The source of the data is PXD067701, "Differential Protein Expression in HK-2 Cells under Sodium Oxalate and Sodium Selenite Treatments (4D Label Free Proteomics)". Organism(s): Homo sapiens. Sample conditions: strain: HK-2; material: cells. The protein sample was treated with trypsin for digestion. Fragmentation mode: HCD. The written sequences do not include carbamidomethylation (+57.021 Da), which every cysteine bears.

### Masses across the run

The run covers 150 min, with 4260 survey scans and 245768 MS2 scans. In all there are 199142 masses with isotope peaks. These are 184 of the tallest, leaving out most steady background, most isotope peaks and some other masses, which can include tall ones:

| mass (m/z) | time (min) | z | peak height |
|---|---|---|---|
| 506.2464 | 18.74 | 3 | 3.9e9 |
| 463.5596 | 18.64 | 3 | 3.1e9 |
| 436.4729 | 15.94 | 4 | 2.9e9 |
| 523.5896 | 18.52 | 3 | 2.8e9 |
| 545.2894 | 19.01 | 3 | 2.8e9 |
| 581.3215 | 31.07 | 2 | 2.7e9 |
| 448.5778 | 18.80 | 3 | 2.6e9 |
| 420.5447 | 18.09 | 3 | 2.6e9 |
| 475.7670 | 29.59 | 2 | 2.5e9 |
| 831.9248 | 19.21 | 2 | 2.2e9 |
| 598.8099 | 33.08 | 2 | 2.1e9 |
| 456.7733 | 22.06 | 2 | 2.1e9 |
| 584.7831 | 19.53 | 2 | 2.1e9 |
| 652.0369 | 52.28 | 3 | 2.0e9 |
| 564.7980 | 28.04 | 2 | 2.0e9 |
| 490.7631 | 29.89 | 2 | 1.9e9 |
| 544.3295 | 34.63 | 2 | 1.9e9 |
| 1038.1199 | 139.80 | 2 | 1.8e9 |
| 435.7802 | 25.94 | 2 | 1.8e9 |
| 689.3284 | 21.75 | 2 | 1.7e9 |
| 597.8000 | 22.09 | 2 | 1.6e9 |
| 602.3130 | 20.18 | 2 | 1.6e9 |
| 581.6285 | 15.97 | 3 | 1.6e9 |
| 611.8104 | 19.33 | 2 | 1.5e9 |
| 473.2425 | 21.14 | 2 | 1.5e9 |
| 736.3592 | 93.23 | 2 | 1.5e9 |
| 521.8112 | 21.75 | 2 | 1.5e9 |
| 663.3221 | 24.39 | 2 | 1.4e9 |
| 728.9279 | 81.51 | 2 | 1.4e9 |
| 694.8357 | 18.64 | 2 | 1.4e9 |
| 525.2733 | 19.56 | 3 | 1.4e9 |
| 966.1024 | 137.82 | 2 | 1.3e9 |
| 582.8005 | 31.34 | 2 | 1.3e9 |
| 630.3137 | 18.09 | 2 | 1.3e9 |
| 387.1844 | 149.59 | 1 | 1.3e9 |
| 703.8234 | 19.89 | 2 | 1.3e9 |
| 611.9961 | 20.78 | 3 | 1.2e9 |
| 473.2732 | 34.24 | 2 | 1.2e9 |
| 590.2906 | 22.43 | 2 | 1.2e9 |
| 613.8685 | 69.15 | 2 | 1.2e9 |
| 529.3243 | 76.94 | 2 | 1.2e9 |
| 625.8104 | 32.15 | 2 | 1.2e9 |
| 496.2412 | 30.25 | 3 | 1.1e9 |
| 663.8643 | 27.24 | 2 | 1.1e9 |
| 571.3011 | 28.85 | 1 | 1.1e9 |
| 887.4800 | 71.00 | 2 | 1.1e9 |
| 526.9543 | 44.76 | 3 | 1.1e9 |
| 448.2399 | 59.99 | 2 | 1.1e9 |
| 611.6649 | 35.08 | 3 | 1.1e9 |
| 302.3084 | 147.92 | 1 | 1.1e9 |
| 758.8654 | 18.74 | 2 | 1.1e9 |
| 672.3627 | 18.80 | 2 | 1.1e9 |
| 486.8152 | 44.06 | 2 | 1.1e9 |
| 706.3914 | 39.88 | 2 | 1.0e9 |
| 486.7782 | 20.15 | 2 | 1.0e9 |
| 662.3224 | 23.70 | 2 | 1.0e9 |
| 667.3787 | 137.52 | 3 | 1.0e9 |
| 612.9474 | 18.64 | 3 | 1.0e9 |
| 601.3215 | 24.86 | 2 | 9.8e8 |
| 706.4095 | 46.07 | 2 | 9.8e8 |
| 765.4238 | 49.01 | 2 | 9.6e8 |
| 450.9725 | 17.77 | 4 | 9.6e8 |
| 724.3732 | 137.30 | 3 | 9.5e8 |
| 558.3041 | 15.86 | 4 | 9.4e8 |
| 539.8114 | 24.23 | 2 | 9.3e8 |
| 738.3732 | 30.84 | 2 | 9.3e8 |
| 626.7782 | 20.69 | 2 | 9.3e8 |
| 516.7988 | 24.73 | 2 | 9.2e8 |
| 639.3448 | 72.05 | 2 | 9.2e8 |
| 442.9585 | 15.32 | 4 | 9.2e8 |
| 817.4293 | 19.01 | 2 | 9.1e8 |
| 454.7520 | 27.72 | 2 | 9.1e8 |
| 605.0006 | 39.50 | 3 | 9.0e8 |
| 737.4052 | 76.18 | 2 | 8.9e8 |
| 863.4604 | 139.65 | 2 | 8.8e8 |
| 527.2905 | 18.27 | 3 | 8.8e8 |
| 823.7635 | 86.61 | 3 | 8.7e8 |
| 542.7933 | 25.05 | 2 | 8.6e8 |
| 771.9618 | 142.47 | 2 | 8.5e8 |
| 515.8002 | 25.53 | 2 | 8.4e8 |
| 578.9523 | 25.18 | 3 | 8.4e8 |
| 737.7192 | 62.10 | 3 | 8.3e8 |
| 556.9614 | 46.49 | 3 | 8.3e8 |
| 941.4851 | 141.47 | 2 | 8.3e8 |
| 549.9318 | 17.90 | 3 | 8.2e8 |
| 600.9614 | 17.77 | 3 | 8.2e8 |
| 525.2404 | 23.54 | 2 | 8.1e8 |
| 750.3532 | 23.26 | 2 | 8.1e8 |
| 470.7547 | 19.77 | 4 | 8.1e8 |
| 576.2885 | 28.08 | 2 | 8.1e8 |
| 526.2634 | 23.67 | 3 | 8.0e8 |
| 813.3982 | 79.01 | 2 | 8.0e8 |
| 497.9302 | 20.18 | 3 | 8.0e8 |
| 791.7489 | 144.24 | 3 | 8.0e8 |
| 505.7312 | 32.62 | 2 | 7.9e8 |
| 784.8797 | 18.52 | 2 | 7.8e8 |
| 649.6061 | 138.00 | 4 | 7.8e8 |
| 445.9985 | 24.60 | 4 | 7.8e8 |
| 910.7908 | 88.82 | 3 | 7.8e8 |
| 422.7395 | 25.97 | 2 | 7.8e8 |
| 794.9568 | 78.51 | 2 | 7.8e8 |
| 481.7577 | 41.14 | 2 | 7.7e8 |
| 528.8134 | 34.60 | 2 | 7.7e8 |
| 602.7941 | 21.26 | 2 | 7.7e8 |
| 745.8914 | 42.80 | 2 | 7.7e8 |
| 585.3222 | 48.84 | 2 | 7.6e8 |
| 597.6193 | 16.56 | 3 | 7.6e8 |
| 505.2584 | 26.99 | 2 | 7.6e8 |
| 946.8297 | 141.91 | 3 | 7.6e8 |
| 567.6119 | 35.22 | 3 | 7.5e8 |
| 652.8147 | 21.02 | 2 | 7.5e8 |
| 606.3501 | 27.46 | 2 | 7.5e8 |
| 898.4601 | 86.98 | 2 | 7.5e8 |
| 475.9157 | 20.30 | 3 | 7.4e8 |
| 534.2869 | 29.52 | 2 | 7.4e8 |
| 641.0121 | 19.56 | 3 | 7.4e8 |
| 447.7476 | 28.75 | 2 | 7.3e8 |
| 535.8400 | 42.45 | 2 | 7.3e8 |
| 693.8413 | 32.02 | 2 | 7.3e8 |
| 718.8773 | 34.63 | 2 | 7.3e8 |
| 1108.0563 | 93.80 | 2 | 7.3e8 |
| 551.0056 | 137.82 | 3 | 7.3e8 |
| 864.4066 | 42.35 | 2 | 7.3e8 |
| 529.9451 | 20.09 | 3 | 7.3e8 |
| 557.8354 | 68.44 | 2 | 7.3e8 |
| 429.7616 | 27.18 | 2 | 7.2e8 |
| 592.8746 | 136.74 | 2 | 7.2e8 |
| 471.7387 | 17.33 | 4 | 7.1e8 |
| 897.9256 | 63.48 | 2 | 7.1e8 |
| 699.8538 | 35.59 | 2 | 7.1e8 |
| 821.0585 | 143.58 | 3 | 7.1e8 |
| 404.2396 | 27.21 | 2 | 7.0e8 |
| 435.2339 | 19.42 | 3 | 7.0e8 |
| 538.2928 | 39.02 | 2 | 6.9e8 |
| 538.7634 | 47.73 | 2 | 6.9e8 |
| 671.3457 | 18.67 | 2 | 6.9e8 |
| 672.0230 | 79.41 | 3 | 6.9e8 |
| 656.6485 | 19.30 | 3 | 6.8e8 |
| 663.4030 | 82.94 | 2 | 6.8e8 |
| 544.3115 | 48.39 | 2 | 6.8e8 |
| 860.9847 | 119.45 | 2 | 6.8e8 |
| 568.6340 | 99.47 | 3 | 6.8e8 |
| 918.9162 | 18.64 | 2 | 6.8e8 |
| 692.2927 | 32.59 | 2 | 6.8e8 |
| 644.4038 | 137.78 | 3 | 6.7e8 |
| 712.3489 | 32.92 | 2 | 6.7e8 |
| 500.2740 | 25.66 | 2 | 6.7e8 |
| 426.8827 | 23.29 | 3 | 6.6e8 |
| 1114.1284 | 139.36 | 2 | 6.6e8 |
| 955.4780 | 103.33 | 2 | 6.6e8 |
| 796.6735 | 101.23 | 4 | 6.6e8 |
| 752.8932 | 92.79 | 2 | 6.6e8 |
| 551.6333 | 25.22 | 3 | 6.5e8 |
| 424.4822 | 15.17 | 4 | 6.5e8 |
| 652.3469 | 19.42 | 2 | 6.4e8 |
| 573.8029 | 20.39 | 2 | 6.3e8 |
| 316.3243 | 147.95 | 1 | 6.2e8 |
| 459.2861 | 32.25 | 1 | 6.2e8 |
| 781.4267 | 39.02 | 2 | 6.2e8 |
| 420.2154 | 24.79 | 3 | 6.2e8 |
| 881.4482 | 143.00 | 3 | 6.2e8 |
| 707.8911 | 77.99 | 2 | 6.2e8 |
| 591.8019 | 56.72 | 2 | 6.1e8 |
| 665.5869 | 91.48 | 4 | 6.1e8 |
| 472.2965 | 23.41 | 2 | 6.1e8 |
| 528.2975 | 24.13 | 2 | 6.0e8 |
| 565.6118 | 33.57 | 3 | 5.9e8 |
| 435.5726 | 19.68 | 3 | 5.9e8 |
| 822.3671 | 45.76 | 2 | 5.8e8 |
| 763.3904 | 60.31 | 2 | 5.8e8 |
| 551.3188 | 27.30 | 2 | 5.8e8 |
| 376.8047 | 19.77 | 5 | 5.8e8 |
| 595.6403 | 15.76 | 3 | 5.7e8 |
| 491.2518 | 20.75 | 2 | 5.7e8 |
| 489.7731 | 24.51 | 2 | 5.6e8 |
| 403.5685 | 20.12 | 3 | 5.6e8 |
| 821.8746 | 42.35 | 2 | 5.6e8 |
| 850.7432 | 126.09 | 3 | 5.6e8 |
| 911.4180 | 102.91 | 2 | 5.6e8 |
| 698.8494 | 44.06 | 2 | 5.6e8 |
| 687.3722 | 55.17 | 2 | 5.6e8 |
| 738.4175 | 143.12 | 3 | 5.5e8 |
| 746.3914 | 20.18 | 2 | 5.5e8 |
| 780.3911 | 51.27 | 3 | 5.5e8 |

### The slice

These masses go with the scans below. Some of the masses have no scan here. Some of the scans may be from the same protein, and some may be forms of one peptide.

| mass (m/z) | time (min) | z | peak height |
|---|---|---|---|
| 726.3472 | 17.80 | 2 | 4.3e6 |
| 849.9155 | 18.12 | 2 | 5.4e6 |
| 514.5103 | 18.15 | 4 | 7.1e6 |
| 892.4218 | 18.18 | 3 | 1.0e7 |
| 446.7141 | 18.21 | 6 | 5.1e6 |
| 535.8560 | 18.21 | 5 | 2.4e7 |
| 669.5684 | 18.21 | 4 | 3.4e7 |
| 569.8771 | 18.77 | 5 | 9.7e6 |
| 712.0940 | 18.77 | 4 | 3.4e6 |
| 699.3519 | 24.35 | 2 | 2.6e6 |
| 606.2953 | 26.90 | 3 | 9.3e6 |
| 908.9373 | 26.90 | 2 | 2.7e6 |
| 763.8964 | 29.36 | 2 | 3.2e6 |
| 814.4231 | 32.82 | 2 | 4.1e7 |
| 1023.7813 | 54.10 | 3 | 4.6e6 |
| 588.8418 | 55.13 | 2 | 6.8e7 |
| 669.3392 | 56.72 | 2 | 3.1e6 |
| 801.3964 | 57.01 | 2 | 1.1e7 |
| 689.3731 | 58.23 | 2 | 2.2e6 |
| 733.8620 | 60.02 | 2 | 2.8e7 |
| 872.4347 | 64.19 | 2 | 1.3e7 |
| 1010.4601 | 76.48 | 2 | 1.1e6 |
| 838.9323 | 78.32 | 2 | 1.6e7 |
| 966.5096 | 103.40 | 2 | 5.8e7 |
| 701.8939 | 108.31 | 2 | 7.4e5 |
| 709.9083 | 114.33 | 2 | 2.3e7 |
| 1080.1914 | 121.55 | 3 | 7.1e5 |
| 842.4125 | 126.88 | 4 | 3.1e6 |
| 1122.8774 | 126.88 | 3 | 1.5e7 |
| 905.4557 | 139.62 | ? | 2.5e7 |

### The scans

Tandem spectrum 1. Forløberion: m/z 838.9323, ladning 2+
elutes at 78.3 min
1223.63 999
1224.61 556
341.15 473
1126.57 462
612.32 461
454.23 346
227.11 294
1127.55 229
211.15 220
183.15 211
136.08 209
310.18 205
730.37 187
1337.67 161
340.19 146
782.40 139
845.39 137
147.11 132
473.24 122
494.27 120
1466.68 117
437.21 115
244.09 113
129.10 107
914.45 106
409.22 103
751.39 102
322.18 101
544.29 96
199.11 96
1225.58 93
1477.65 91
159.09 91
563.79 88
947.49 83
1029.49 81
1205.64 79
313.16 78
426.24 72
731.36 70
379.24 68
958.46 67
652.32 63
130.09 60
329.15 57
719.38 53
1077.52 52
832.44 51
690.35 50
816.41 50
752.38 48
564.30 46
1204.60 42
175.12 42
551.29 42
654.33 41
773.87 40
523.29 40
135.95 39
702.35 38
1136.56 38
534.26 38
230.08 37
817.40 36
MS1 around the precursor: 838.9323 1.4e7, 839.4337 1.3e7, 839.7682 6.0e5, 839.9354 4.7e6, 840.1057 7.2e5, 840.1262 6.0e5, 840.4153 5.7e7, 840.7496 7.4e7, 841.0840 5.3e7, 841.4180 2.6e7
Annotated peaks: {"147.11": "y1 +K", "310.18": "y2 +Y", "473.24": "y3 +Y", "544.29": "y4 +A", "730.37": "y5 +W", "845.39": "y6 +D", "958.46": "y7 +I", "1126.57": "y9 +PA", "563.79": "y9++", "1223.63": "y10 +P", "612.32": "y10++", "1337.67": "y11 +N", "1466.68": "y12 +E", "782.40": "y13++ +P", "211.15": "b2 +LP", "340.19": "b3 +E", "454.23": "b4 +N", "551.29": "b5 +P", "719.38": "b7 +PA", "947.49": "b9 +ID", "1204.60": "b11 +WA", "129.10": "y1-H2O", "130.09": "y1-NH3", "1205.64": "y10-H2O", "773.87": "y13-NH3++", "322.18": "b3-H2O", "437.21": "b4-NH3", "534.26": "b5-NH3", "702.35": "b7-NH3", "183.15": "a2", "426.24": "a4", "523.29": "a5", "199.11": "int. PE-CO", "227.11": "int. PE", "341.15": "int. PEN", "379.24": "int. PPAI", "494.27": "int. PPAID", "654.33": "int. PAIDWA", "136.08": "imm Y", "159.09": "imm W"}
Possible peptides:
- LPENPPAIDWAYYK, probability 99%
From: ATP synthase peripheral stalk subunit d, mitochondrial (ATP5PD, O75947)

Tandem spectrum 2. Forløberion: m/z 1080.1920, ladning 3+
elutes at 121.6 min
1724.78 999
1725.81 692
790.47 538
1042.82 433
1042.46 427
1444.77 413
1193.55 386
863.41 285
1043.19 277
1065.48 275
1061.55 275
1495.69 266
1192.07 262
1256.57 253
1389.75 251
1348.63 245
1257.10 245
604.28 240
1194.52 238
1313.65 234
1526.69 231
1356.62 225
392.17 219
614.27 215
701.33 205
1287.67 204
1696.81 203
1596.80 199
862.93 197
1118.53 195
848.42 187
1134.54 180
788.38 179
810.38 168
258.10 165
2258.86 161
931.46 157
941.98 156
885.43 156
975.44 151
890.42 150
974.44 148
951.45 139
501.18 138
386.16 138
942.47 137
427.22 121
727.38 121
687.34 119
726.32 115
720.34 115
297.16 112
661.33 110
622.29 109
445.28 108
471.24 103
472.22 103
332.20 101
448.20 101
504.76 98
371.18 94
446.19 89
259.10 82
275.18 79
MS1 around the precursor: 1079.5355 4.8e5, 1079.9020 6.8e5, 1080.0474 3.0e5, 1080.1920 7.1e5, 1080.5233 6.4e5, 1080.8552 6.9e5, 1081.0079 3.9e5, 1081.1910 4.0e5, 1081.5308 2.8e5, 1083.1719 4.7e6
Annotated peaks: {"392.17": "y3 +GCR", "848.42": "y7", "1065.48": "y9 +GC", "1193.55": "y11 +GA", "1356.62": "y12 +Y", "1526.69": "y14 +GI", "1724.78": "y16 +PT", "931.46": "y17++ +H", "1118.53": "y20++ +VQF", "1192.07": "y21++ +F", "1256.57": "y22++ +E", "614.27": "b5", "885.43": "b15++", "501.18": "int. PCQD"}
Possible peptides:
- LPCQDLEFVQFHPTGIYGAGCLITEGCR, probability 90%
From: Succinate dehydrogenase [ubiquinone] flavoprotein subunit, mitochondrial (SDHA, P31040)

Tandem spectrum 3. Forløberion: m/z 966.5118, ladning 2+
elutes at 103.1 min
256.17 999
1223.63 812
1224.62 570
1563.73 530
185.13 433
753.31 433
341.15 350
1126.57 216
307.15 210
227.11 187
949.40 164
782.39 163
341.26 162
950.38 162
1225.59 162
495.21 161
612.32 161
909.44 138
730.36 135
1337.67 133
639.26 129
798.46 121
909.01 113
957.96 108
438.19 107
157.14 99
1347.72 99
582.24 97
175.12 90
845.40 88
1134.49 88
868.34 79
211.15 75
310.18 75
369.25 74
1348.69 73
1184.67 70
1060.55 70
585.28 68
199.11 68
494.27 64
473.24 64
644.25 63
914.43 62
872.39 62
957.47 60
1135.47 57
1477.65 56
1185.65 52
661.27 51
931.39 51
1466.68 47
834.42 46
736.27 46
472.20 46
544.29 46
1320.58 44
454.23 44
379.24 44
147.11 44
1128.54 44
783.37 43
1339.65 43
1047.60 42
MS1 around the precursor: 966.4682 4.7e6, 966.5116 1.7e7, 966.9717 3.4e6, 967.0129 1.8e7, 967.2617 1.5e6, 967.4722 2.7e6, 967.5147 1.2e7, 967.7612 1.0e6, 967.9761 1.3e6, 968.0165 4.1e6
Compared with scan 1, the neutral mass is about 255.16 Da heavier. The peaks in common include that scan's y4, y5, y6, y9, y10, y10++, y11 and y13++.
Annotated peaks: {"147.11": "y1 +K", "310.18": "y2 +Y", "473.24": "y3 +Y", "544.29": "y4 +A", "730.36": "y5 +W", "845.40": "y6 +D", "1126.57": "y9 +PAI", "1223.63": "y10 +P", "612.32": "y10++", "1337.67": "y11 +N", "782.39": "y13++ +PE", "185.13": "b2 +LA", "256.17": "b3 +A", "369.25": "b4 +L", "1185.65": "b12-NH3", "157.14": "a2", "341.26": "a4", "199.11": "int. PE-CO", "211.15": "int. LP", "227.11": "int. PE", "341.15": "int. PEN", "379.24": "int. PPAI"}
Possible peptides:
- LAALPENPPAIDWAYYK, probability 99%
From: ATP synthase peripheral stalk subunit d, mitochondrial (ATP5PD, O75947)

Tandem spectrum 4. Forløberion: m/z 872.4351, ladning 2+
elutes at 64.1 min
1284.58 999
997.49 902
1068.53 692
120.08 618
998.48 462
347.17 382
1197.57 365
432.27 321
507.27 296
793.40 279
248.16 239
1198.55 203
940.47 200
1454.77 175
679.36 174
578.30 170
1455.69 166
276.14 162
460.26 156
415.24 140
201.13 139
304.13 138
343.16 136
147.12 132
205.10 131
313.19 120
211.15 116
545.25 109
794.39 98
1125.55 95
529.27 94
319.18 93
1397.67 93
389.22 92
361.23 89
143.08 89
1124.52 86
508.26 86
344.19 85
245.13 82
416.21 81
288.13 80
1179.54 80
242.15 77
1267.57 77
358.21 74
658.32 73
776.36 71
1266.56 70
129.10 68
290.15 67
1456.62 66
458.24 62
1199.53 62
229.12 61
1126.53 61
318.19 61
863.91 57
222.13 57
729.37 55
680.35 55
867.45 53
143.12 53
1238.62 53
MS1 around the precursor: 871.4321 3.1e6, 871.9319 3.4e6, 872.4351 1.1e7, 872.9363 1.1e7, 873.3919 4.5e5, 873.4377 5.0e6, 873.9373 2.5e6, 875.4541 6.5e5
Annotated peaks: {"147.12": "y1 +K", "248.16": "y2 +T", "507.27": "y4 +CV", "578.30": "y5 +A", "679.36": "y6 +T", "793.40": "y7 +N", "940.47": "y8 +F", "997.49": "y9 +G", "1068.53": "y10 +A", "1197.57": "y11 +E", "1284.58": "y12 +S", "1397.67": "y13 +L", "143.08": "b2 +AA", "290.15": "b3 +F", "460.26": "b5 +GL", "129.10": "y1-H2O", "776.36": "y7-NH3", "1267.57": "y12-NH3", "658.32": "b7-H2O", "729.37": "b8-H2O", "432.27": "a5", "863.91": "parent-NH3++", "201.13": "int. LS", "205.10": "int. FG", "276.14": "int. AFG", "120.08": "imm F"}
Possible peptides:
- AAFGLSEAGFNTACVTK, probability 99%
From: Succinate dehydrogenase [ubiquinone] flavoprotein subunit, mitochondrial (SDHA, P31040)

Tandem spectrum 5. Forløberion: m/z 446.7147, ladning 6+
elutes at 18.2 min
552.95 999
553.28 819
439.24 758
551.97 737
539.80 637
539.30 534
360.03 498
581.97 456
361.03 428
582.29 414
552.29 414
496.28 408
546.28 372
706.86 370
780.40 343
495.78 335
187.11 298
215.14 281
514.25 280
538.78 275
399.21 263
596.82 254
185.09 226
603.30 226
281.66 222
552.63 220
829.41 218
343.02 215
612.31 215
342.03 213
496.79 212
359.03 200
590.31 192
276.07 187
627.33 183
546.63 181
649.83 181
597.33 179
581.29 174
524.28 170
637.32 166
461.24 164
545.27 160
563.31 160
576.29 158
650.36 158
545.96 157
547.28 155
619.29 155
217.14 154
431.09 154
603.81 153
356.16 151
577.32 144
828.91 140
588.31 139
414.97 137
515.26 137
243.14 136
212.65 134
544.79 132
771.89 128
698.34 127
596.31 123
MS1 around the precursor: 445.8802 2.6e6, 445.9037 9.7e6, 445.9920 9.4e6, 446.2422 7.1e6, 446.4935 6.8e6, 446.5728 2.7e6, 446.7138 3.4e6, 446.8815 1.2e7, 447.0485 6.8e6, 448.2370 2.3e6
Annotated peaks: {"399.21": "y3 +SHR", "514.25": "y4 +D", "627.33": "y5 +L", "581.29": "y10++", "649.83": "y11++ +H", "706.86": "y12++ +N", "780.40": "y13++ +F", "828.91": "y14++ +P", "552.95": "y14+++", "698.34": "y12-NH3++", "771.89": "y13-NH3++", "356.16": "b5-H2O", "829.41": "y14++ 13C"}
Possible peptides:
- SASAGSCDVPSPFNHRPGSHLDSHR, probability 90%
From: Drebrin (DBN1, Q16643)

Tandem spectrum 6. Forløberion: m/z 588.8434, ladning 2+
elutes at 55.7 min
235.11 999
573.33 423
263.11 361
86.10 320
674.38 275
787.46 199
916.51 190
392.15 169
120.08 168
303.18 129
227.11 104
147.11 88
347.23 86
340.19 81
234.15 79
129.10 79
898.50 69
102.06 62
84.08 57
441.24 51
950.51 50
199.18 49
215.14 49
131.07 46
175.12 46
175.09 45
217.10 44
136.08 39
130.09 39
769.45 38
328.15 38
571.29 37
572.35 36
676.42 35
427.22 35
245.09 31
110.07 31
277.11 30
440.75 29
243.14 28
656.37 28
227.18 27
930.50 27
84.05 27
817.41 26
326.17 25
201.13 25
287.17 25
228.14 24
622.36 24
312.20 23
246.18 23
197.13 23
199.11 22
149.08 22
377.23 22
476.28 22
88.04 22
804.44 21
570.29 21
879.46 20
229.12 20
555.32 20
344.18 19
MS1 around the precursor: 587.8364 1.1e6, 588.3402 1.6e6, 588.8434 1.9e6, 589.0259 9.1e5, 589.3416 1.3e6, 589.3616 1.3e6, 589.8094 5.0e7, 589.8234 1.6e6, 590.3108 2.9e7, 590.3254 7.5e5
Annotated peaks: {"147.11": "y1 +K", "246.18": "y2 +V", "674.38": "y6", "787.46": "y7 +I", "243.14": "b2 +IE", "129.10": "y1-H2O", "130.09": "y1-NH3", "656.37": "y6-H2O", "769.45": "y7-H2O", "916.51": "y8-H2O", "215.14": "a2", "84.05": "imm E-H2O", "84.08": "imm K-NH3", "86.10": "imm L/I", "102.06": "imm E", "120.08": "imm F"}
Possible peptides:
- IEFINEKGVK, probability 25%
- LLAAYEEVIR, probability 5%

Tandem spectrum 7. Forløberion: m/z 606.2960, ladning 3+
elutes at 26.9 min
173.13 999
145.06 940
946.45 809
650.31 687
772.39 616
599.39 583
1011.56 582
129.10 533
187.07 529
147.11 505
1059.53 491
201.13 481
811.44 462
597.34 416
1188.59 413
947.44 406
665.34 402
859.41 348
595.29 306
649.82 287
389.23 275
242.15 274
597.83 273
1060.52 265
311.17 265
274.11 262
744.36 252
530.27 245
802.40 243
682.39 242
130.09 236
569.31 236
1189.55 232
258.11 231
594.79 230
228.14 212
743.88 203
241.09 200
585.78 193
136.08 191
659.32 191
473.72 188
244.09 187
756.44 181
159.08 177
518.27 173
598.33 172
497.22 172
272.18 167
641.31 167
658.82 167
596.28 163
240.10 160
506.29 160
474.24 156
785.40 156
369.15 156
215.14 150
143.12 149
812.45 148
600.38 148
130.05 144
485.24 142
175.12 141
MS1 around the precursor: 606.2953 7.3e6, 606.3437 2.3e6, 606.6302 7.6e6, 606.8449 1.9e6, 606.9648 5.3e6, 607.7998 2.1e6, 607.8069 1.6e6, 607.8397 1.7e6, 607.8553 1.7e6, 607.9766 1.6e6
Annotated peaks: {"147.11": "y1 +K", "518.27": "y4 +ENQ", "665.34": "y5 +F", "802.40": "y6 +H", "859.41": "y7 +G", "946.45": "y8 +S", "473.72": "y8++", "1059.53": "y9 +L", "530.27": "y9++", "1188.59": "y10 +E", "594.79": "y10++", "658.82": "y11++ +Q", "743.88": "y13++ +GL", "772.39": "y14++ +G", "145.06": "b2 +SG", "274.11": "b3 +E", "650.31": "b13++", "129.10": "y1-H2O", "130.09": "y1-NH3", "585.78": "y10-H2O++", "649.82": "y11-H2O++", "641.31": "b13-H2O++", "228.14": "int. GGL"}
Possible peptides:
- SGEGGLQELSGHFENQK, probability 99%
From: Drebrin (DBN1, Q16643)

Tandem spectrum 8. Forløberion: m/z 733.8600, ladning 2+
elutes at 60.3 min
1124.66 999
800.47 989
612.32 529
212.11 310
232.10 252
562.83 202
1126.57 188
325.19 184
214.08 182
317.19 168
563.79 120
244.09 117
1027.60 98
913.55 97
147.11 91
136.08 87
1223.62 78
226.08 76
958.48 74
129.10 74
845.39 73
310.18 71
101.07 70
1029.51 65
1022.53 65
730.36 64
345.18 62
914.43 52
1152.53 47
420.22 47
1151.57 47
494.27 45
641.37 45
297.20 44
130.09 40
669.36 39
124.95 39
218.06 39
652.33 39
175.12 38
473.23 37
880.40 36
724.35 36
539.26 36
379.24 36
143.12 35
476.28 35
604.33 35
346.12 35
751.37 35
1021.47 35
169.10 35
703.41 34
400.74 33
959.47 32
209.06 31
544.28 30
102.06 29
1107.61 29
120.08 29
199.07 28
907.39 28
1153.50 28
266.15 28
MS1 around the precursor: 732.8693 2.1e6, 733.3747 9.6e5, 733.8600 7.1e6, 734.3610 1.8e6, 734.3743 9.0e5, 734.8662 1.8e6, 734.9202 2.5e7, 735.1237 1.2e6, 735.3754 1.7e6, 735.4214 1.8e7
Relative to scan 1, the neutral mass is about 210.14 Da lighter. The peaks in common include scan 1's y4, y5, y6, y7, y9, y9++, y10 and y10++. Moved by the same mass: scan 1's b4 to 244.09 (b2 here).
Annotated peaks: {"147.11": "y1 +K", "310.18": "y2 +Y", "544.28": "y4 +AY", "730.36": "y5 +W", "845.39": "y6 +D", "958.48": "y7 +I", "1029.51": "y8 +A", "1126.57": "y9 +P", "563.79": "y9++", "1223.62": "y10 +P", "612.32": "y10++", "244.09": "b2 +EN", "129.10": "y1-H2O", "130.09": "y1-NH3", "226.08": "b2-H2O", "102.06": "a1", "266.15": "int. PPA", "379.24": "int. PPAI", "494.27": "int. PPAID", "136.08": "imm Y"}
Possible peptides:
- ENPPAIDWAYYK, probability 99%
From: ATP synthase peripheral stalk subunit d, mitochondrial (ATP5PD, O75947)

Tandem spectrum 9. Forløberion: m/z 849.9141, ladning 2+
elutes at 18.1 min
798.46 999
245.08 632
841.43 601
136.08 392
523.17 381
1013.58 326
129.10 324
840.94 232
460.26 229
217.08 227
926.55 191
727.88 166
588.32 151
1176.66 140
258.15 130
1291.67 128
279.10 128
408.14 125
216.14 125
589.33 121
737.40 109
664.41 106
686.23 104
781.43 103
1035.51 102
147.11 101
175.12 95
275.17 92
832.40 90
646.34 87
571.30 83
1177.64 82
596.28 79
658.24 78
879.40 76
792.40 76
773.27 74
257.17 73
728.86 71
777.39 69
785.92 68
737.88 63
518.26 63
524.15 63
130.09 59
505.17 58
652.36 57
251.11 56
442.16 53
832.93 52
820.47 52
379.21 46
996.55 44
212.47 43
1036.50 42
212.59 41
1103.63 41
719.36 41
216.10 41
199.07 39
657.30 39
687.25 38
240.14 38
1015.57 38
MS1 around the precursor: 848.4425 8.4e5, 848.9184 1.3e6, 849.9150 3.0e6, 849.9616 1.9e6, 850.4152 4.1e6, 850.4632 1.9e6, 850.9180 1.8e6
Annotated peaks: {"147.11": "y1 +K", "275.17": "y2 +Q", "460.26": "y4 +GQ", "588.32": "y5 +Q", "798.46": "y7 +PI", "926.55": "y8 +K", "1013.58": "y9 +S", "1176.66": "y10 +Y", "1291.67": "y11 +D", "646.34": "y11++", "727.88": "y12++ +Y", "792.40": "y13++ +E", "245.08": "b2 +DE", "408.14": "b3 +Y", "523.17": "b4 +D", "686.23": "b5 +Y", "773.27": "b6 +S", "129.10": "y1-H2O", "130.09": "y1-NH3", "258.15": "y2-NH3", "571.30": "y5-NH3", "781.43": "y7-NH3", "996.55": "y9-NH3", "719.36": "y12-NH3++", "505.17": "b4-H2O", "217.08": "a2", "658.24": "a5", "216.14": "int. SK", "251.11": "int. YS", "279.10": "int. YD", "136.08": "imm Y"}
Possible peptides:
- DEYDYSKPIQGQQK, probability 99%
From: Succinate dehydrogenase [ubiquinone] flavoprotein subunit, mitochondrial (SDHA, P31040)

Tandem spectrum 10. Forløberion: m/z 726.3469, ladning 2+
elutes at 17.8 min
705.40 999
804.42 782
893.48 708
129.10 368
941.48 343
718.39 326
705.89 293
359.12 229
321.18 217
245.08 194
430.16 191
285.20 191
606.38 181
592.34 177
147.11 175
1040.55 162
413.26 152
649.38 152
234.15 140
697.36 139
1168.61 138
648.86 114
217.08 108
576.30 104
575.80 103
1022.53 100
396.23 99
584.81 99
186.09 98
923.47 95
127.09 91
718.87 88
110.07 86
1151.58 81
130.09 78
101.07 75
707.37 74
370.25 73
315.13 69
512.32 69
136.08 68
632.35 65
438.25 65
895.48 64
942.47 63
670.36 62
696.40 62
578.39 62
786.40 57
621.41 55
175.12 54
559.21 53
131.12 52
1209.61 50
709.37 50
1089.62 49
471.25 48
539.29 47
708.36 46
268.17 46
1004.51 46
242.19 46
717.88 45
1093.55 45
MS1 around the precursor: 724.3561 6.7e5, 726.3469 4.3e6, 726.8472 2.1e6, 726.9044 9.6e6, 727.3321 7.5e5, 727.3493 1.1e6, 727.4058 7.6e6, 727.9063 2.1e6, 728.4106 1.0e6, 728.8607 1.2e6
Annotated peaks: {"147.11": "y1 +K", "539.29": "y4 +TYQ", "697.36": "y6 +GT", "893.48": "y8 +PV", "1022.53": "y9 +E", "245.08": "b2 +DE", "359.12": "b3 +N", "430.16": "b4 +A", "559.21": "b5 +E", "129.10": "y1-H2O", "130.09": "y1-NH3", "1004.51": "y9-H2O", "217.08": "a2", "315.13": "int. ENA", "101.07": "imm Q", "136.08": "imm Y"}
Possible peptides:
- DENAEPVGTTYQK, probability 99%
From: Drebrin (DBN1, Q16643)

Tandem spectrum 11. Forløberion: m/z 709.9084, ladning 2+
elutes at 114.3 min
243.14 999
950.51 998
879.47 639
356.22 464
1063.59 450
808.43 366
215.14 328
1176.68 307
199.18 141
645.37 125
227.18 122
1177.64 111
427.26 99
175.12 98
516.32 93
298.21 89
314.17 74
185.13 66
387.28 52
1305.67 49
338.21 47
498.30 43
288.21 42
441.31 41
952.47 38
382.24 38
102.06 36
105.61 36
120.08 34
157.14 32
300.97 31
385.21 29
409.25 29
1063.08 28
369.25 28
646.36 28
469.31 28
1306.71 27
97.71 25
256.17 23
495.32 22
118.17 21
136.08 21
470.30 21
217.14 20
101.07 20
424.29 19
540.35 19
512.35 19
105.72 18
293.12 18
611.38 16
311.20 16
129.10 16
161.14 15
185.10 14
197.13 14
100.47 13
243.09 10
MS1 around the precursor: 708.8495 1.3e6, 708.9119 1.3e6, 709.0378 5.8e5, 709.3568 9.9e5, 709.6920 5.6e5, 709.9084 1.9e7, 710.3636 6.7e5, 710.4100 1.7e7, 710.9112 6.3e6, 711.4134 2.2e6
Annotated peaks: {"175.12": "y1 +R", "288.21": "y2 +I", "387.28": "y3 +V", "516.32": "y4 +E", "645.37": "y5 +E", "808.43": "y6 +Y", "879.47": "y7 +A", "950.51": "y8 +A", "1063.59": "y9 +L", "1176.68": "y10 +L", "243.14": "b2 +LE", "356.22": "b3 +L", "469.31": "b4 +L", "540.35": "b5 +A", "611.38": "b6 +A", "338.21": "b3-H2O", "215.14": "a2", "441.31": "a4", "512.35": "a5", "157.14": "int. LA-CO", "185.13": "int. LA", "199.18": "int. LL-CO", "227.18": "int. LL", "256.17": "int. LAA", "298.21": "int. LLA", "369.25": "int. LLAA", "427.26": "int. ELLA", "102.06": "imm E", "136.08": "imm Y"}
Possible peptides:
- LELLAAYEEVIR, probability 99%
From: Drebrin (DBN1, Q16643)

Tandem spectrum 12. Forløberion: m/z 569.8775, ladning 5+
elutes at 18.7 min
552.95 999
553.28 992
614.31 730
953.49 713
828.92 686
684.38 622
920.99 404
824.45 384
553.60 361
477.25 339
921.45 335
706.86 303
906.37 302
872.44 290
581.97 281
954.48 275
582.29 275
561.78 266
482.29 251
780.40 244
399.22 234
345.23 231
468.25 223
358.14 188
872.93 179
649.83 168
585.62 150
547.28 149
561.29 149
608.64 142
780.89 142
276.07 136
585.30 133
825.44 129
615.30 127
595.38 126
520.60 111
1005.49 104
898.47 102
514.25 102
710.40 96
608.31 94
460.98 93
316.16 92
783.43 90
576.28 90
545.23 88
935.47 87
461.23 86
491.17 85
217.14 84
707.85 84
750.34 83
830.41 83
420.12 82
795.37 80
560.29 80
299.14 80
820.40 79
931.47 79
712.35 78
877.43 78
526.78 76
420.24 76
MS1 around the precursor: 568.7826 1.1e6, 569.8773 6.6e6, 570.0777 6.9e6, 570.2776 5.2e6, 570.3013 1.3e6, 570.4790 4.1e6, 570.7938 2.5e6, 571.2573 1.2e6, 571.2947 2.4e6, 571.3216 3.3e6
Compared with scan 5, this peptide measures about 170.11 Da heavier. The peaks in common include scan 5's y3, y4, y11++, y12++, y13++, y14++ and y14+++.
Annotated peaks: {"399.22": "y3 +SHR", "514.25": "y4 +D", "1005.49": "y9", "649.83": "y11++ +HR", "706.86": "y12++ +N", "780.40": "y13++ +F", "520.60": "y13+++", "828.92": "y14++ +P", "552.95": "y14+++", "872.44": "y15++ +S", "581.97": "y15+++", "614.31": "y16+++ +P", "906.37": "b10", "820.40": "y14-NH3++", "316.16": "int. LDS", "420.12": "int. GSCD"}
Possible peptides:
- VASASAGSCDVPSPFNHRPGSHLDSHR, probability 90%
From: Drebrin (DBN1, Q16643)

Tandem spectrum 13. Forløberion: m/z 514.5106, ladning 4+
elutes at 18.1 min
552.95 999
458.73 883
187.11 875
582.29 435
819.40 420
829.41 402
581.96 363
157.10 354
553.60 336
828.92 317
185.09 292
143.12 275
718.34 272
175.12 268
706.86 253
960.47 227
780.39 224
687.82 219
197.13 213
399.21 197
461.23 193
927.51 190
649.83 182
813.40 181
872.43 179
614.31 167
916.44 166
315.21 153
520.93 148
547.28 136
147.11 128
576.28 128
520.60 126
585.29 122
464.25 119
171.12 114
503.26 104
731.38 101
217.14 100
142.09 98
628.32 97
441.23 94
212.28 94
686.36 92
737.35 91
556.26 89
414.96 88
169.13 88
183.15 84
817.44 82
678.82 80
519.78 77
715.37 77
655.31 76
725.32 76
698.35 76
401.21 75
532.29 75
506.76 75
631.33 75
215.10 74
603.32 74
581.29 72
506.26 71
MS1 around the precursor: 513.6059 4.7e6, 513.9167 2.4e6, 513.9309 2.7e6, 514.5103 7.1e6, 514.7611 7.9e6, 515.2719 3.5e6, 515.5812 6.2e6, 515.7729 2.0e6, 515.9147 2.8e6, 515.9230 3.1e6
Against scan 5, this peptide measures about 620.23 Da lighter. Shared peaks include scan 5's y3, y11++, y12++, y13++, y14++ and y14+++.
Annotated peaks: {"175.12": "y1 +R", "399.21": "y3 +SH", "503.26": "y9++", "649.83": "y11++ +HR", "706.86": "y12++ +N", "780.39": "y13++ +F", "520.60": "y13+++", "828.92": "y14++ +P", "552.95": "y14+++", "581.96": "y15+++ +S", "614.31": "y16+++ +P", "215.10": "b2 +DV", "872.43": "b16++", "698.35": "y12-NH3++", "187.11": "a2", "520.93": "y13+++ 13C"}
Possible peptides:
- DVPSPFNHRPGSHLDSHR, probability 99%
From: Drebrin (DBN1, Q16643)

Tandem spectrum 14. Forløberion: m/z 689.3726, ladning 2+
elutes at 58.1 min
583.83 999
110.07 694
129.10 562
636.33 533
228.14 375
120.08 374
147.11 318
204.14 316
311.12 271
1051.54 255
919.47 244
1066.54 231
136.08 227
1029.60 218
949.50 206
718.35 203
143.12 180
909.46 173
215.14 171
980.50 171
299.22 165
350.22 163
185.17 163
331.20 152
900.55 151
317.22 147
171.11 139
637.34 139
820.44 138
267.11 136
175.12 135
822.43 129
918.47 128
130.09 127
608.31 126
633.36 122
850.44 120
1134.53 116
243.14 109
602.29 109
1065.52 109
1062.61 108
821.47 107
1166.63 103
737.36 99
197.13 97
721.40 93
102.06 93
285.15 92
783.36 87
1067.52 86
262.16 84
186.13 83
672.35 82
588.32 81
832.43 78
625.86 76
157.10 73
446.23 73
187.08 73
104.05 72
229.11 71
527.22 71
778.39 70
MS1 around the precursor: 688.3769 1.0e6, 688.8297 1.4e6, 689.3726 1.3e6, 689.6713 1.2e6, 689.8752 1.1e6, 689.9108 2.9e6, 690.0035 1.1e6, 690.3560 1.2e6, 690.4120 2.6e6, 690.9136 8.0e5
Annotated peaks: {"147.11": "y1 +K", "636.33": "y5", "822.43": "y7 +SV", "909.46": "y8 +S", "980.50": "y9 +A", "1051.54": "y10 +A", "171.11": "b2 +GI", "228.14": "b3 +G", "129.10": "y1-H2O", "130.09": "y1-NH3", "446.23": "y8-H2O++", "821.47": "b10-H2O", "1066.54": "b12-H2O", "143.12": "a2", "104.05": "imm M", "120.08": "imm F"}
Possible peptides:
- GIGVAASSVPMNFK, probability 99%
From: Tuftelin-interacting protein 11 (TFIP11, Q9UBB9)

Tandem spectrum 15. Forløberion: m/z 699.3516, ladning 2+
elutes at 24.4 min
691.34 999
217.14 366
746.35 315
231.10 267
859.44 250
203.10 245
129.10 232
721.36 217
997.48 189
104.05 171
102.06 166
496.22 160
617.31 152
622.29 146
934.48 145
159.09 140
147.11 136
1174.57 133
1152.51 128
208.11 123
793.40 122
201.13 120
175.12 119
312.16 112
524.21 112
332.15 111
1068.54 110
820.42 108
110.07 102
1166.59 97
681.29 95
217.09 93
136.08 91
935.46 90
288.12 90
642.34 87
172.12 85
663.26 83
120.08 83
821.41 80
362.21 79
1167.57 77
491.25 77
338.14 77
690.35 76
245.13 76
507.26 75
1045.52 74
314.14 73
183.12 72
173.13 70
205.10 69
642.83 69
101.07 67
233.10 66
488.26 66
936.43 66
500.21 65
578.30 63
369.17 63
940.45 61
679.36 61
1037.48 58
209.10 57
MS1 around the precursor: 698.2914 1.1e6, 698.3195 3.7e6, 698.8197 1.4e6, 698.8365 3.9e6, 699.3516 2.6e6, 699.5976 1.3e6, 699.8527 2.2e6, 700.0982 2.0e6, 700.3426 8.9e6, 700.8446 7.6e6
Compared with scan 4, the neutral mass is about 346.17 Da lighter. Shared peaks include that scan's y1, y4, y5, y6, y7, y8, y9 and y10.
Annotated peaks: {"147.11": "y1 +K", "507.26": "y4 +CVT", "578.30": "y5 +A", "679.36": "y6 +T", "793.40": "y7 +N", "940.45": "y8 +F", "997.48": "y9 +G", "1068.54": "y10 +A", "201.13": "b2 +LS", "129.10": "y1-H2O", "183.12": "b2-H2O", "312.16": "b3-H2O", "173.13": "a2", "690.35": "parent-H2O++", "102.06": "imm E", "120.08": "imm F"}
Possible peptides:
- LSEAGFNTACVTK, probability 90%
From: Succinate dehydrogenase [ubiquinone] flavoprotein subunit, mitochondrial (SDHA, P31040)

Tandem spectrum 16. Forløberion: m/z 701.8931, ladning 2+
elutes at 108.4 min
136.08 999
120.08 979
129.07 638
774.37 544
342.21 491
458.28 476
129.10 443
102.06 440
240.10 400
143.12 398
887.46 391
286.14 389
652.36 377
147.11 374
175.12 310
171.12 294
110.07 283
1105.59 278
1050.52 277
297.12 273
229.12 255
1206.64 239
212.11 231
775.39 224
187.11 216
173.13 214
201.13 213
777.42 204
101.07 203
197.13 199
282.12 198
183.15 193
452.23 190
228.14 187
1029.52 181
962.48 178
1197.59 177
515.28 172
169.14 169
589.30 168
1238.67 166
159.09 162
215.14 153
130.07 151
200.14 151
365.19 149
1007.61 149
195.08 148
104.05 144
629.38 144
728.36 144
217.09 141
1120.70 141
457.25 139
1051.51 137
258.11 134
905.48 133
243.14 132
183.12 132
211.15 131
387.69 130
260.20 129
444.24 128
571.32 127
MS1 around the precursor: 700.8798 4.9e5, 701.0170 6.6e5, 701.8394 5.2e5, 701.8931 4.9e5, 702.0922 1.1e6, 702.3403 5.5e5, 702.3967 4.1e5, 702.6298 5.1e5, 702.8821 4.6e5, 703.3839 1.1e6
Annotated peaks: {"147.11": "y1 +K", "777.42": "y7", "905.48": "y8 +Q", "1105.59": "y10 +SL", "1206.64": "y11 +T", "652.36": "y12++ +P", "197.13": "b2 +VP", "129.10": "y1-H2O", "200.14": "y2-H2O", "201.13": "y2-NH3", "887.46": "y8-H2O", "444.24": "y8-H2O++", "1238.67": "b12-H2O", "169.14": "a2", "101.07": "imm Q", "104.05": "imm M"}
Possible peptides:
- VPTSLQSLIDMAK, probability 99%
From: Tuftelin-interacting protein 11 (TFIP11, Q9UBB9)

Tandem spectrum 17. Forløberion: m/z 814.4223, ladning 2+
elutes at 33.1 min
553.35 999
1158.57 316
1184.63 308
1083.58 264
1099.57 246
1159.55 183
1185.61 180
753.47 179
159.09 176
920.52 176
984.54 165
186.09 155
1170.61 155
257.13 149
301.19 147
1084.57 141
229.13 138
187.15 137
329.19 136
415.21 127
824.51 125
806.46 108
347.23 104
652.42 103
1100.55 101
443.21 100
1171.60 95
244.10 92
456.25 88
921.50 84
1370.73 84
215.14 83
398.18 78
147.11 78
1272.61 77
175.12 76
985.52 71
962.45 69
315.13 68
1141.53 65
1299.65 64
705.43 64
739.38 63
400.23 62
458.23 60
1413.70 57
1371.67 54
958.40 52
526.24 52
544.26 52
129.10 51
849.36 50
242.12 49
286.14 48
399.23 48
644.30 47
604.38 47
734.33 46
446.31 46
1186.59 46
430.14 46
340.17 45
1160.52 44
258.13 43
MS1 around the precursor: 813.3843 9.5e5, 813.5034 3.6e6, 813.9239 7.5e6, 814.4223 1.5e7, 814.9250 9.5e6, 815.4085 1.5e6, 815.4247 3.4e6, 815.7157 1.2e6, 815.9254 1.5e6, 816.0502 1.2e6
Annotated peaks: {"175.12": "y1 +R", "553.35": "y5", "652.42": "y6 +V", "753.47": "y7 +T", "824.51": "y8 +A", "984.54": "y9 +C", "1099.57": "y10 +D", "1170.61": "y11 +A", "1299.65": "y12 +E", "1413.70": "y13 +N", "215.14": "b2 +TL", "458.23": "b4 +NE", "644.30": "b6 +AD", "958.40": "b9-H2O", "187.15": "a2", "301.19": "a3", "315.13": "int. NEA"}
Possible peptides:
- TLNEADCATVPPAIR, probability 99%
From: Succinate dehydrogenase [ubiquinone] flavoprotein subunit, mitochondrial (SDHA, P31040)

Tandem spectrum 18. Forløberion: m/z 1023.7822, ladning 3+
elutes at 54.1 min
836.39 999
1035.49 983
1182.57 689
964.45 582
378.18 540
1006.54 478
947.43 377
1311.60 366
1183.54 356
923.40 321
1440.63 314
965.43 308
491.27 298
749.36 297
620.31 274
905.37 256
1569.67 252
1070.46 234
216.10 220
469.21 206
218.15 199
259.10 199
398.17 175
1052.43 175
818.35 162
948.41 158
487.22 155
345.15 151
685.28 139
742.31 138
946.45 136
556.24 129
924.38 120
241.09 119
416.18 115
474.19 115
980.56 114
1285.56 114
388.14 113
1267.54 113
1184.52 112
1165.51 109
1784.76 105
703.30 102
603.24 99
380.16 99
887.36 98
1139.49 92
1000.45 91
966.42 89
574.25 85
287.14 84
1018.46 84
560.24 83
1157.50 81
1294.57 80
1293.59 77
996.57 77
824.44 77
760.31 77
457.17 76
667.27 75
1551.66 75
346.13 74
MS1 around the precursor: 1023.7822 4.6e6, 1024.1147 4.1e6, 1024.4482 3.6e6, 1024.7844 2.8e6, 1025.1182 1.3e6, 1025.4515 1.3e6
Annotated peaks: {"218.15": "y2 +AK", "378.18": "y3 +C", "491.27": "y4 +L", "620.31": "y5 +E", "749.36": "y6 +E", "836.39": "y7 +S", "964.45": "y8 +Q", "1035.49": "y9 +A", "1182.57": "y10 +F", "1311.60": "y11 +E", "1440.63": "y12 +E", "1569.67": "y13 +E", "1784.76": "y15 +SQ", "1000.45": "y17++ +SQ", "416.18": "b4", "487.22": "b5 +A", "574.25": "b6 +S", "703.30": "b7 +E", "760.31": "b8 +G", "923.40": "b9 +Y", "1070.46": "b10 +F", "1157.50": "b11 +S", "1285.56": "b12 +Q", "946.45": "y8-H2O", "947.43": "y8-NH3", "1018.46": "y9-NH3", "1293.59": "y11-H2O", "1294.57": "y11-NH3", "1551.66": "y13-H2O", "948.41": "y16-NH3++", "398.17": "b4-H2O", "469.21": "b5-H2O", "556.24": "b6-H2O", "685.28": "b7-H2O", "742.31": "b8-H2O", "905.37": "b9-H2O", "1052.43": "b10-H2O", "1139.49": "b11-H2O", "1267.54": "b12-H2O", "216.10": "int. SQ", "241.09": "int. EE-H2O", "259.10": "int. EE", "287.14": "int. GTQ", "345.15": "int. SQE", "346.13": "int. SEE"}
Possible peptides:
- EGTQASEGYFSQSQEEEFAQSEELCAK, probability 99%
From: Drebrin (DBN1, Q16643)

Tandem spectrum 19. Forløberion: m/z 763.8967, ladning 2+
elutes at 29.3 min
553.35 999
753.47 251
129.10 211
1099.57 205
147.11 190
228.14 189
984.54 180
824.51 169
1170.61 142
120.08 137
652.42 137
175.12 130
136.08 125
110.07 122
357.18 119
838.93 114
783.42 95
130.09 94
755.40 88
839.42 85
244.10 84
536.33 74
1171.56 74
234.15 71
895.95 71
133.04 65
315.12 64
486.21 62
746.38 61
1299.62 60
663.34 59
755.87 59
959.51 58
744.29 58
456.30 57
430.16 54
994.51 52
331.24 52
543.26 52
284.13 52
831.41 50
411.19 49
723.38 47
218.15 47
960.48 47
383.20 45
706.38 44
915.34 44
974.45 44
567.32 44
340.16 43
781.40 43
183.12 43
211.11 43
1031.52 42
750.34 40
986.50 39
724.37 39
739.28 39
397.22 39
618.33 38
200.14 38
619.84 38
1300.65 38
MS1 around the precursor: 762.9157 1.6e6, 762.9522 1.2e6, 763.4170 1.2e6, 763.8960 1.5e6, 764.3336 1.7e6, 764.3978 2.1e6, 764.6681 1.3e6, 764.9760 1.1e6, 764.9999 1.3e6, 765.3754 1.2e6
Compared with scan 17, this peptide measures about 101.05 Da lighter. Recurring here: scan 17's y1, y5, y6, y7, y8, y9, y10 and y11. Shifted by that mass: scan 17's b4 to 357.18 (b3 here), b6 to 543.26 (b5 here).
Annotated peaks: {"175.12": "y1 +R", "456.30": "y4 +PAI", "553.35": "y5 +P", "652.42": "y6 +V", "753.47": "y7 +T", "824.51": "y8 +A", "984.54": "y9 +C", "1099.57": "y10 +D", "1170.61": "y11 +A", "228.14": "b2 +LN", "357.18": "b3 +E", "543.26": "b5 +AD", "974.45": "b9", "536.33": "y5-NH3", "211.11": "b2-NH3", "340.16": "b3-NH3", "411.19": "b4-NH3", "200.14": "a2", "244.10": "int. NE", "430.16": "int. NEAD", "133.04": "imm C(cam)"}
Possible peptides:
- LNEADCATVPPAIR, probability 99%
From: Succinate dehydrogenase [ubiquinone] flavoprotein subunit, mitochondrial (SDHA, P31040)

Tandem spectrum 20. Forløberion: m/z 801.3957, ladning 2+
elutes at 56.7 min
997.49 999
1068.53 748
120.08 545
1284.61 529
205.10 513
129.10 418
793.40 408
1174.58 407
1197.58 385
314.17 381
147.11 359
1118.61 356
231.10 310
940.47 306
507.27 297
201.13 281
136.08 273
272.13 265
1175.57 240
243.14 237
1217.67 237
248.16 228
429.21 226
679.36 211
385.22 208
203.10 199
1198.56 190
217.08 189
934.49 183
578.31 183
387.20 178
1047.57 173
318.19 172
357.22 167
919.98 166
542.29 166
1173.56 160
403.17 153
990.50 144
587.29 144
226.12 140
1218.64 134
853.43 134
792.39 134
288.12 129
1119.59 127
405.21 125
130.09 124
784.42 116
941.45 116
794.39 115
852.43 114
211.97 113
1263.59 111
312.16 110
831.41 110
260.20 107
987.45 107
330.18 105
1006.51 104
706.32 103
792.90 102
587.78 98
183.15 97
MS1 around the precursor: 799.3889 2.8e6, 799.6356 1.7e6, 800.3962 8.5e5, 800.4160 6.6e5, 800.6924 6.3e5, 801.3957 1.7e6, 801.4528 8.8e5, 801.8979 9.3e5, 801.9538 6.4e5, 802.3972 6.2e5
Relative to scan 4, the neutral mass is about 142.08 Da lighter. Shared peaks include scan 4's y5, y6, y7, y8, y9, y10, y11 and y12. Shifted by that mass: that scan's b5 to 318.19 (b3 here).
Annotated peaks: {"147.11": "y1 +K", "248.16": "y2 +T", "507.27": "y4 +CV", "578.31": "y5 +A", "679.36": "y6 +T", "793.40": "y7 +N", "940.47": "y8 +F", "997.49": "y9 +G", "1068.53": "y10 +A", "1197.58": "y11 +E", "1284.61": "y12 +S", "205.10": "b2 +FG", "318.19": "b3 +L", "405.21": "b4 +S", "129.10": "y1-H2O", "130.09": "y1-NH3", "587.29": "b6-H2O", "792.39": "parent-H2O++", "288.12": "int. SEA", "120.08": "imm F"}
Possible peptides:
- FGLSEAGFNTACVTK, probability 99%
From: Succinate dehydrogenase [ubiquinone] flavoprotein subunit, mitochondrial (SDHA, P31040)

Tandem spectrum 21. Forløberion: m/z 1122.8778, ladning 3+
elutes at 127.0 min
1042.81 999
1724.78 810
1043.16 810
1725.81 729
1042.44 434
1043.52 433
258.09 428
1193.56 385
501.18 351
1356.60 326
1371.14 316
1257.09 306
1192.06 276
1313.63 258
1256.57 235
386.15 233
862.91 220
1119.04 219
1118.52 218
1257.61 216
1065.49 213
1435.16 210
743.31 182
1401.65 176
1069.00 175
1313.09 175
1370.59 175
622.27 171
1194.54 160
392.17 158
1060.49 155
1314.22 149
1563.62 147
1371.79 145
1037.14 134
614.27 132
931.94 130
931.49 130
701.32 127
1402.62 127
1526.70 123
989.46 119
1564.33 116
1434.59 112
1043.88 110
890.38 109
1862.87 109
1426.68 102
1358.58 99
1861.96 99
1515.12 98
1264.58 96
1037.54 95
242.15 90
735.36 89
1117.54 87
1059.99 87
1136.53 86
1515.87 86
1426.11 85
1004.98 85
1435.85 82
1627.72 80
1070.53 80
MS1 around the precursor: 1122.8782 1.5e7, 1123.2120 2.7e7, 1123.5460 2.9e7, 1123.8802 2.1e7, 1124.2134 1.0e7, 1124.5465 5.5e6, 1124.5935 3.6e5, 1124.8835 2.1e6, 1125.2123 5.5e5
Compared with scan 2, this peptide measures about 128.06 Da heavier. Shared peaks include that scan's y9, y11, y12, y14, y16, y20++, y21++ and y22++.
Annotated peaks: {"392.17": "y3 +GCR", "622.27": "y5 +TE", "735.36": "y6 +I", "1065.49": "y9 +GCL", "1136.53": "y10 +A", "1193.56": "y11 +G", "1356.60": "y12 +Y", "1526.70": "y14 +GI", "1724.78": "y16 +PT", "862.91": "y16++", "1004.98": "y18++ +FH", "1069.00": "y19++ +Q", "1118.52": "y20++ +V", "1192.06": "y21++ +F", "1256.57": "y22++ +E", "242.15": "b3 +AGL", "1059.99": "y19-H2O++", "1060.49": "y19-NH3++", "386.15": "int. PCQ", "501.18": "int. PCQD", "743.31": "int. PCQDLE"}
Possible peptides:
- AGLPCQDLEFVQFHPTGIYGAGCLITEGCR, probability 99%
From: Succinate dehydrogenase [ubiquinone] flavoprotein subunit, mitochondrial (SDHA, P31040)

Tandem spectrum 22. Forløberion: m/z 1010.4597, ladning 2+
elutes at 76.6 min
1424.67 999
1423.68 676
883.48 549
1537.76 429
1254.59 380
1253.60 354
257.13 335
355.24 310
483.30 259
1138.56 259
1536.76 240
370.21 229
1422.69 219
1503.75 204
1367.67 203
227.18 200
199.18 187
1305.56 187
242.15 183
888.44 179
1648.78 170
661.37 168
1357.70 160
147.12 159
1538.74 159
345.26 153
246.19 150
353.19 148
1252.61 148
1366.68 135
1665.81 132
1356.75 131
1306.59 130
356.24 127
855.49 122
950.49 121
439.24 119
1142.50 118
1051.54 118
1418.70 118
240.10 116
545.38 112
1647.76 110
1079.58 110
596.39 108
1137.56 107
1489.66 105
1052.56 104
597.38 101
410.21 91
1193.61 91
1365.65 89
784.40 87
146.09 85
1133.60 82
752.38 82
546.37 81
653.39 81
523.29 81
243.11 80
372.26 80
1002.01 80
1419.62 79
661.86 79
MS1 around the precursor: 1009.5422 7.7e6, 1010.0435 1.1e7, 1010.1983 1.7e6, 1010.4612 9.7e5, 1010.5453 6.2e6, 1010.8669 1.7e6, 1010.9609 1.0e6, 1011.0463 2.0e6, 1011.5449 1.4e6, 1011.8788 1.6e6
Annotated peaks: {"147.12": "y1 +K", "1305.56": "y11", "1489.66": "y13 +AL", "1142.50": "b10"}
Possible peptides:
- SAADWALYTYEDGSDDLK, probability 30%
From: Drebrin (DBN1, Q16643), if the peptide is right

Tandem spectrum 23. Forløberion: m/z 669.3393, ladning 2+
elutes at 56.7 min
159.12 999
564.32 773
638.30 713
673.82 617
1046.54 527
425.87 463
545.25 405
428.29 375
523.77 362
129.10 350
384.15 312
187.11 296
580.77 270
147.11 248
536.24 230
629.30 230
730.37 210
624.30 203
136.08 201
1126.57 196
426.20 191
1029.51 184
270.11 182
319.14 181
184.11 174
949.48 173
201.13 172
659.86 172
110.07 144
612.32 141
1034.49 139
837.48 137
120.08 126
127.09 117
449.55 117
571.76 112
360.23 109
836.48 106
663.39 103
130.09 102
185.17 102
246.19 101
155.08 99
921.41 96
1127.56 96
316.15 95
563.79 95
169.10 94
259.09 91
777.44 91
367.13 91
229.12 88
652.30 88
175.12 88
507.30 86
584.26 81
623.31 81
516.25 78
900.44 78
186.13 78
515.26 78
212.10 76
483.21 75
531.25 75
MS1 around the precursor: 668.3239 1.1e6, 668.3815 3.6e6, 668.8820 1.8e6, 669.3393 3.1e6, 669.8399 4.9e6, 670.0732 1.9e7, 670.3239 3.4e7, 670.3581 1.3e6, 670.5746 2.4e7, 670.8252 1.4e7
Compared with scan 8, the neutral mass is about 129.04 Da lighter. The peaks in common include that scan's y1, y5, y8, y9, y9++ and y10++.
Annotated peaks: {"147.11": "y1 +K", "730.37": "y5", "1029.51": "y8 +AID", "515.26": "y8++", "1126.57": "y9 +P", "563.79": "y9++", "612.32": "y10++ +P", "212.10": "b2 +NP", "129.10": "y1-H2O", "130.09": "y1-NH3", "184.11": "a2", "136.08": "imm Y"}
Possible peptides:
- NPPAIDWAYYK, probability 80%
From: ATP synthase peripheral stalk subunit d, mitochondrial (ATP5PD, O75947), if the peptide is right

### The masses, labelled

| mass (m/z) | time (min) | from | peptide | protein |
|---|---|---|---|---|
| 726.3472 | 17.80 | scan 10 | DENAEPVGTTYQK | DBN1 |
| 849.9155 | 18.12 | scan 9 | DEYDYSKPIQGQQK | SDHA |
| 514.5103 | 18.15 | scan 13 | DVPSPFNHRPGSHLDSHR | DBN1 |
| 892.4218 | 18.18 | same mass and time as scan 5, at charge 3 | SASAGSCDVPSPFNHRPGSHLDSHR | DBN1 |
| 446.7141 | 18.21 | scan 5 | SASAGSCDVPSPFNHRPGSHLDSHR | DBN1 |
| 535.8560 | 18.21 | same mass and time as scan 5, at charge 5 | SASAGSCDVPSPFNHRPGSHLDSHR | DBN1 |
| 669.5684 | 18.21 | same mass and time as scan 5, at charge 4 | SASAGSCDVPSPFNHRPGSHLDSHR | DBN1 |
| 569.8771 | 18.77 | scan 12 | VASASAGSCDVPSPFNHRPGSHLDSHR | DBN1 |
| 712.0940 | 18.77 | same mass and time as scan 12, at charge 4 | VASASAGSCDVPSPFNHRPGSHLDSHR | DBN1 |
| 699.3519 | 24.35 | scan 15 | LSEAGFNTACVTK | SDHA |
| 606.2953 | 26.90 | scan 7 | SGEGGLQELSGHFENQK | DBN1 |
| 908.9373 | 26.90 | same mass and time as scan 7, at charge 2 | SGEGGLQELSGHFENQK | DBN1 |
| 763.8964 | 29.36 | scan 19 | LNEADCATVPPAIR | SDHA |
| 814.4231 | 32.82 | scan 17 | TLNEADCATVPPAIR | SDHA |
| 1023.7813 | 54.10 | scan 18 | EGTQASEGYFSQSQEEEFAQSEELCAK | DBN1 |
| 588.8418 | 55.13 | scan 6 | IEFINEKGVK (only a guess) | - |
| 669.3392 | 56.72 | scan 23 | NPPAIDWAYYK (uncertain) | ATP5PD, if the peptide is right |
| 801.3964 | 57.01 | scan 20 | FGLSEAGFNTACVTK | SDHA |
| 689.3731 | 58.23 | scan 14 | GIGVAASSVPMNFK | TFIP11 |
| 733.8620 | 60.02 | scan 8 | ENPPAIDWAYYK | ATP5PD |
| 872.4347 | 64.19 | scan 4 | AAFGLSEAGFNTACVTK | SDHA |
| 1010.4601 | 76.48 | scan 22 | SAADWALYTYEDGSDDLK (only a guess) | DBN1, if the peptide is right |
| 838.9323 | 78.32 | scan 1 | LPENPPAIDWAYYK | ATP5PD |
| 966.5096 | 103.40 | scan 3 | LAALPENPPAIDWAYYK | ATP5PD |
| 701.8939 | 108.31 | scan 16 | VPTSLQSLIDMAK | TFIP11 |
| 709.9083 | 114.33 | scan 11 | LELLAAYEEVIR | DBN1 |
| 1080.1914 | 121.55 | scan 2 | LPCQDLEFVQFHPTGIYGAGCLITEGCR | SDHA |
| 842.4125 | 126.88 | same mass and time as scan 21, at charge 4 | AGLPCQDLEFVQFHPTGIYGAGCLITEGCR | SDHA |
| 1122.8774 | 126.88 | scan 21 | AGLPCQDLEFVQFHPTGIYGAGCLITEGCR | SDHA |
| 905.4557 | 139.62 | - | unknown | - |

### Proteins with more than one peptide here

- Scans 1, 3 and 8: 3 peptides of ATP synthase peripheral stalk subunit d, mitochondrial (ATP5PD, O75947). These scans cover residues 42-58 of its 161 residues. Scan 23 may belong here too.
- Scans 2, 4, 9, 15, 17, 19, 20 and 21: 8 peptides of Succinate dehydrogenase [ubiquinone] flavoprotein subunit, mitochondrial (SDHA, P31040). These scans cover residues 76-92, 283-312, 602-615 and 648-662 of its 664 residues.
- Scans 5, 7, 10, 11, 12, 13 and 18: 7 peptides of Drebrin (DBN1, Q16643). These scans cover residues 11-22, 46-62, 153-165, 300-326 and 589-615 of its 649 residues. Scan 22 may belong here too.
- Scans 14 and 16: 2 peptides of Tuftelin-interacting protein 11 (TFIP11, Q9UBB9). These scans cover residues 761-774 and 825-837 of its 837 residues.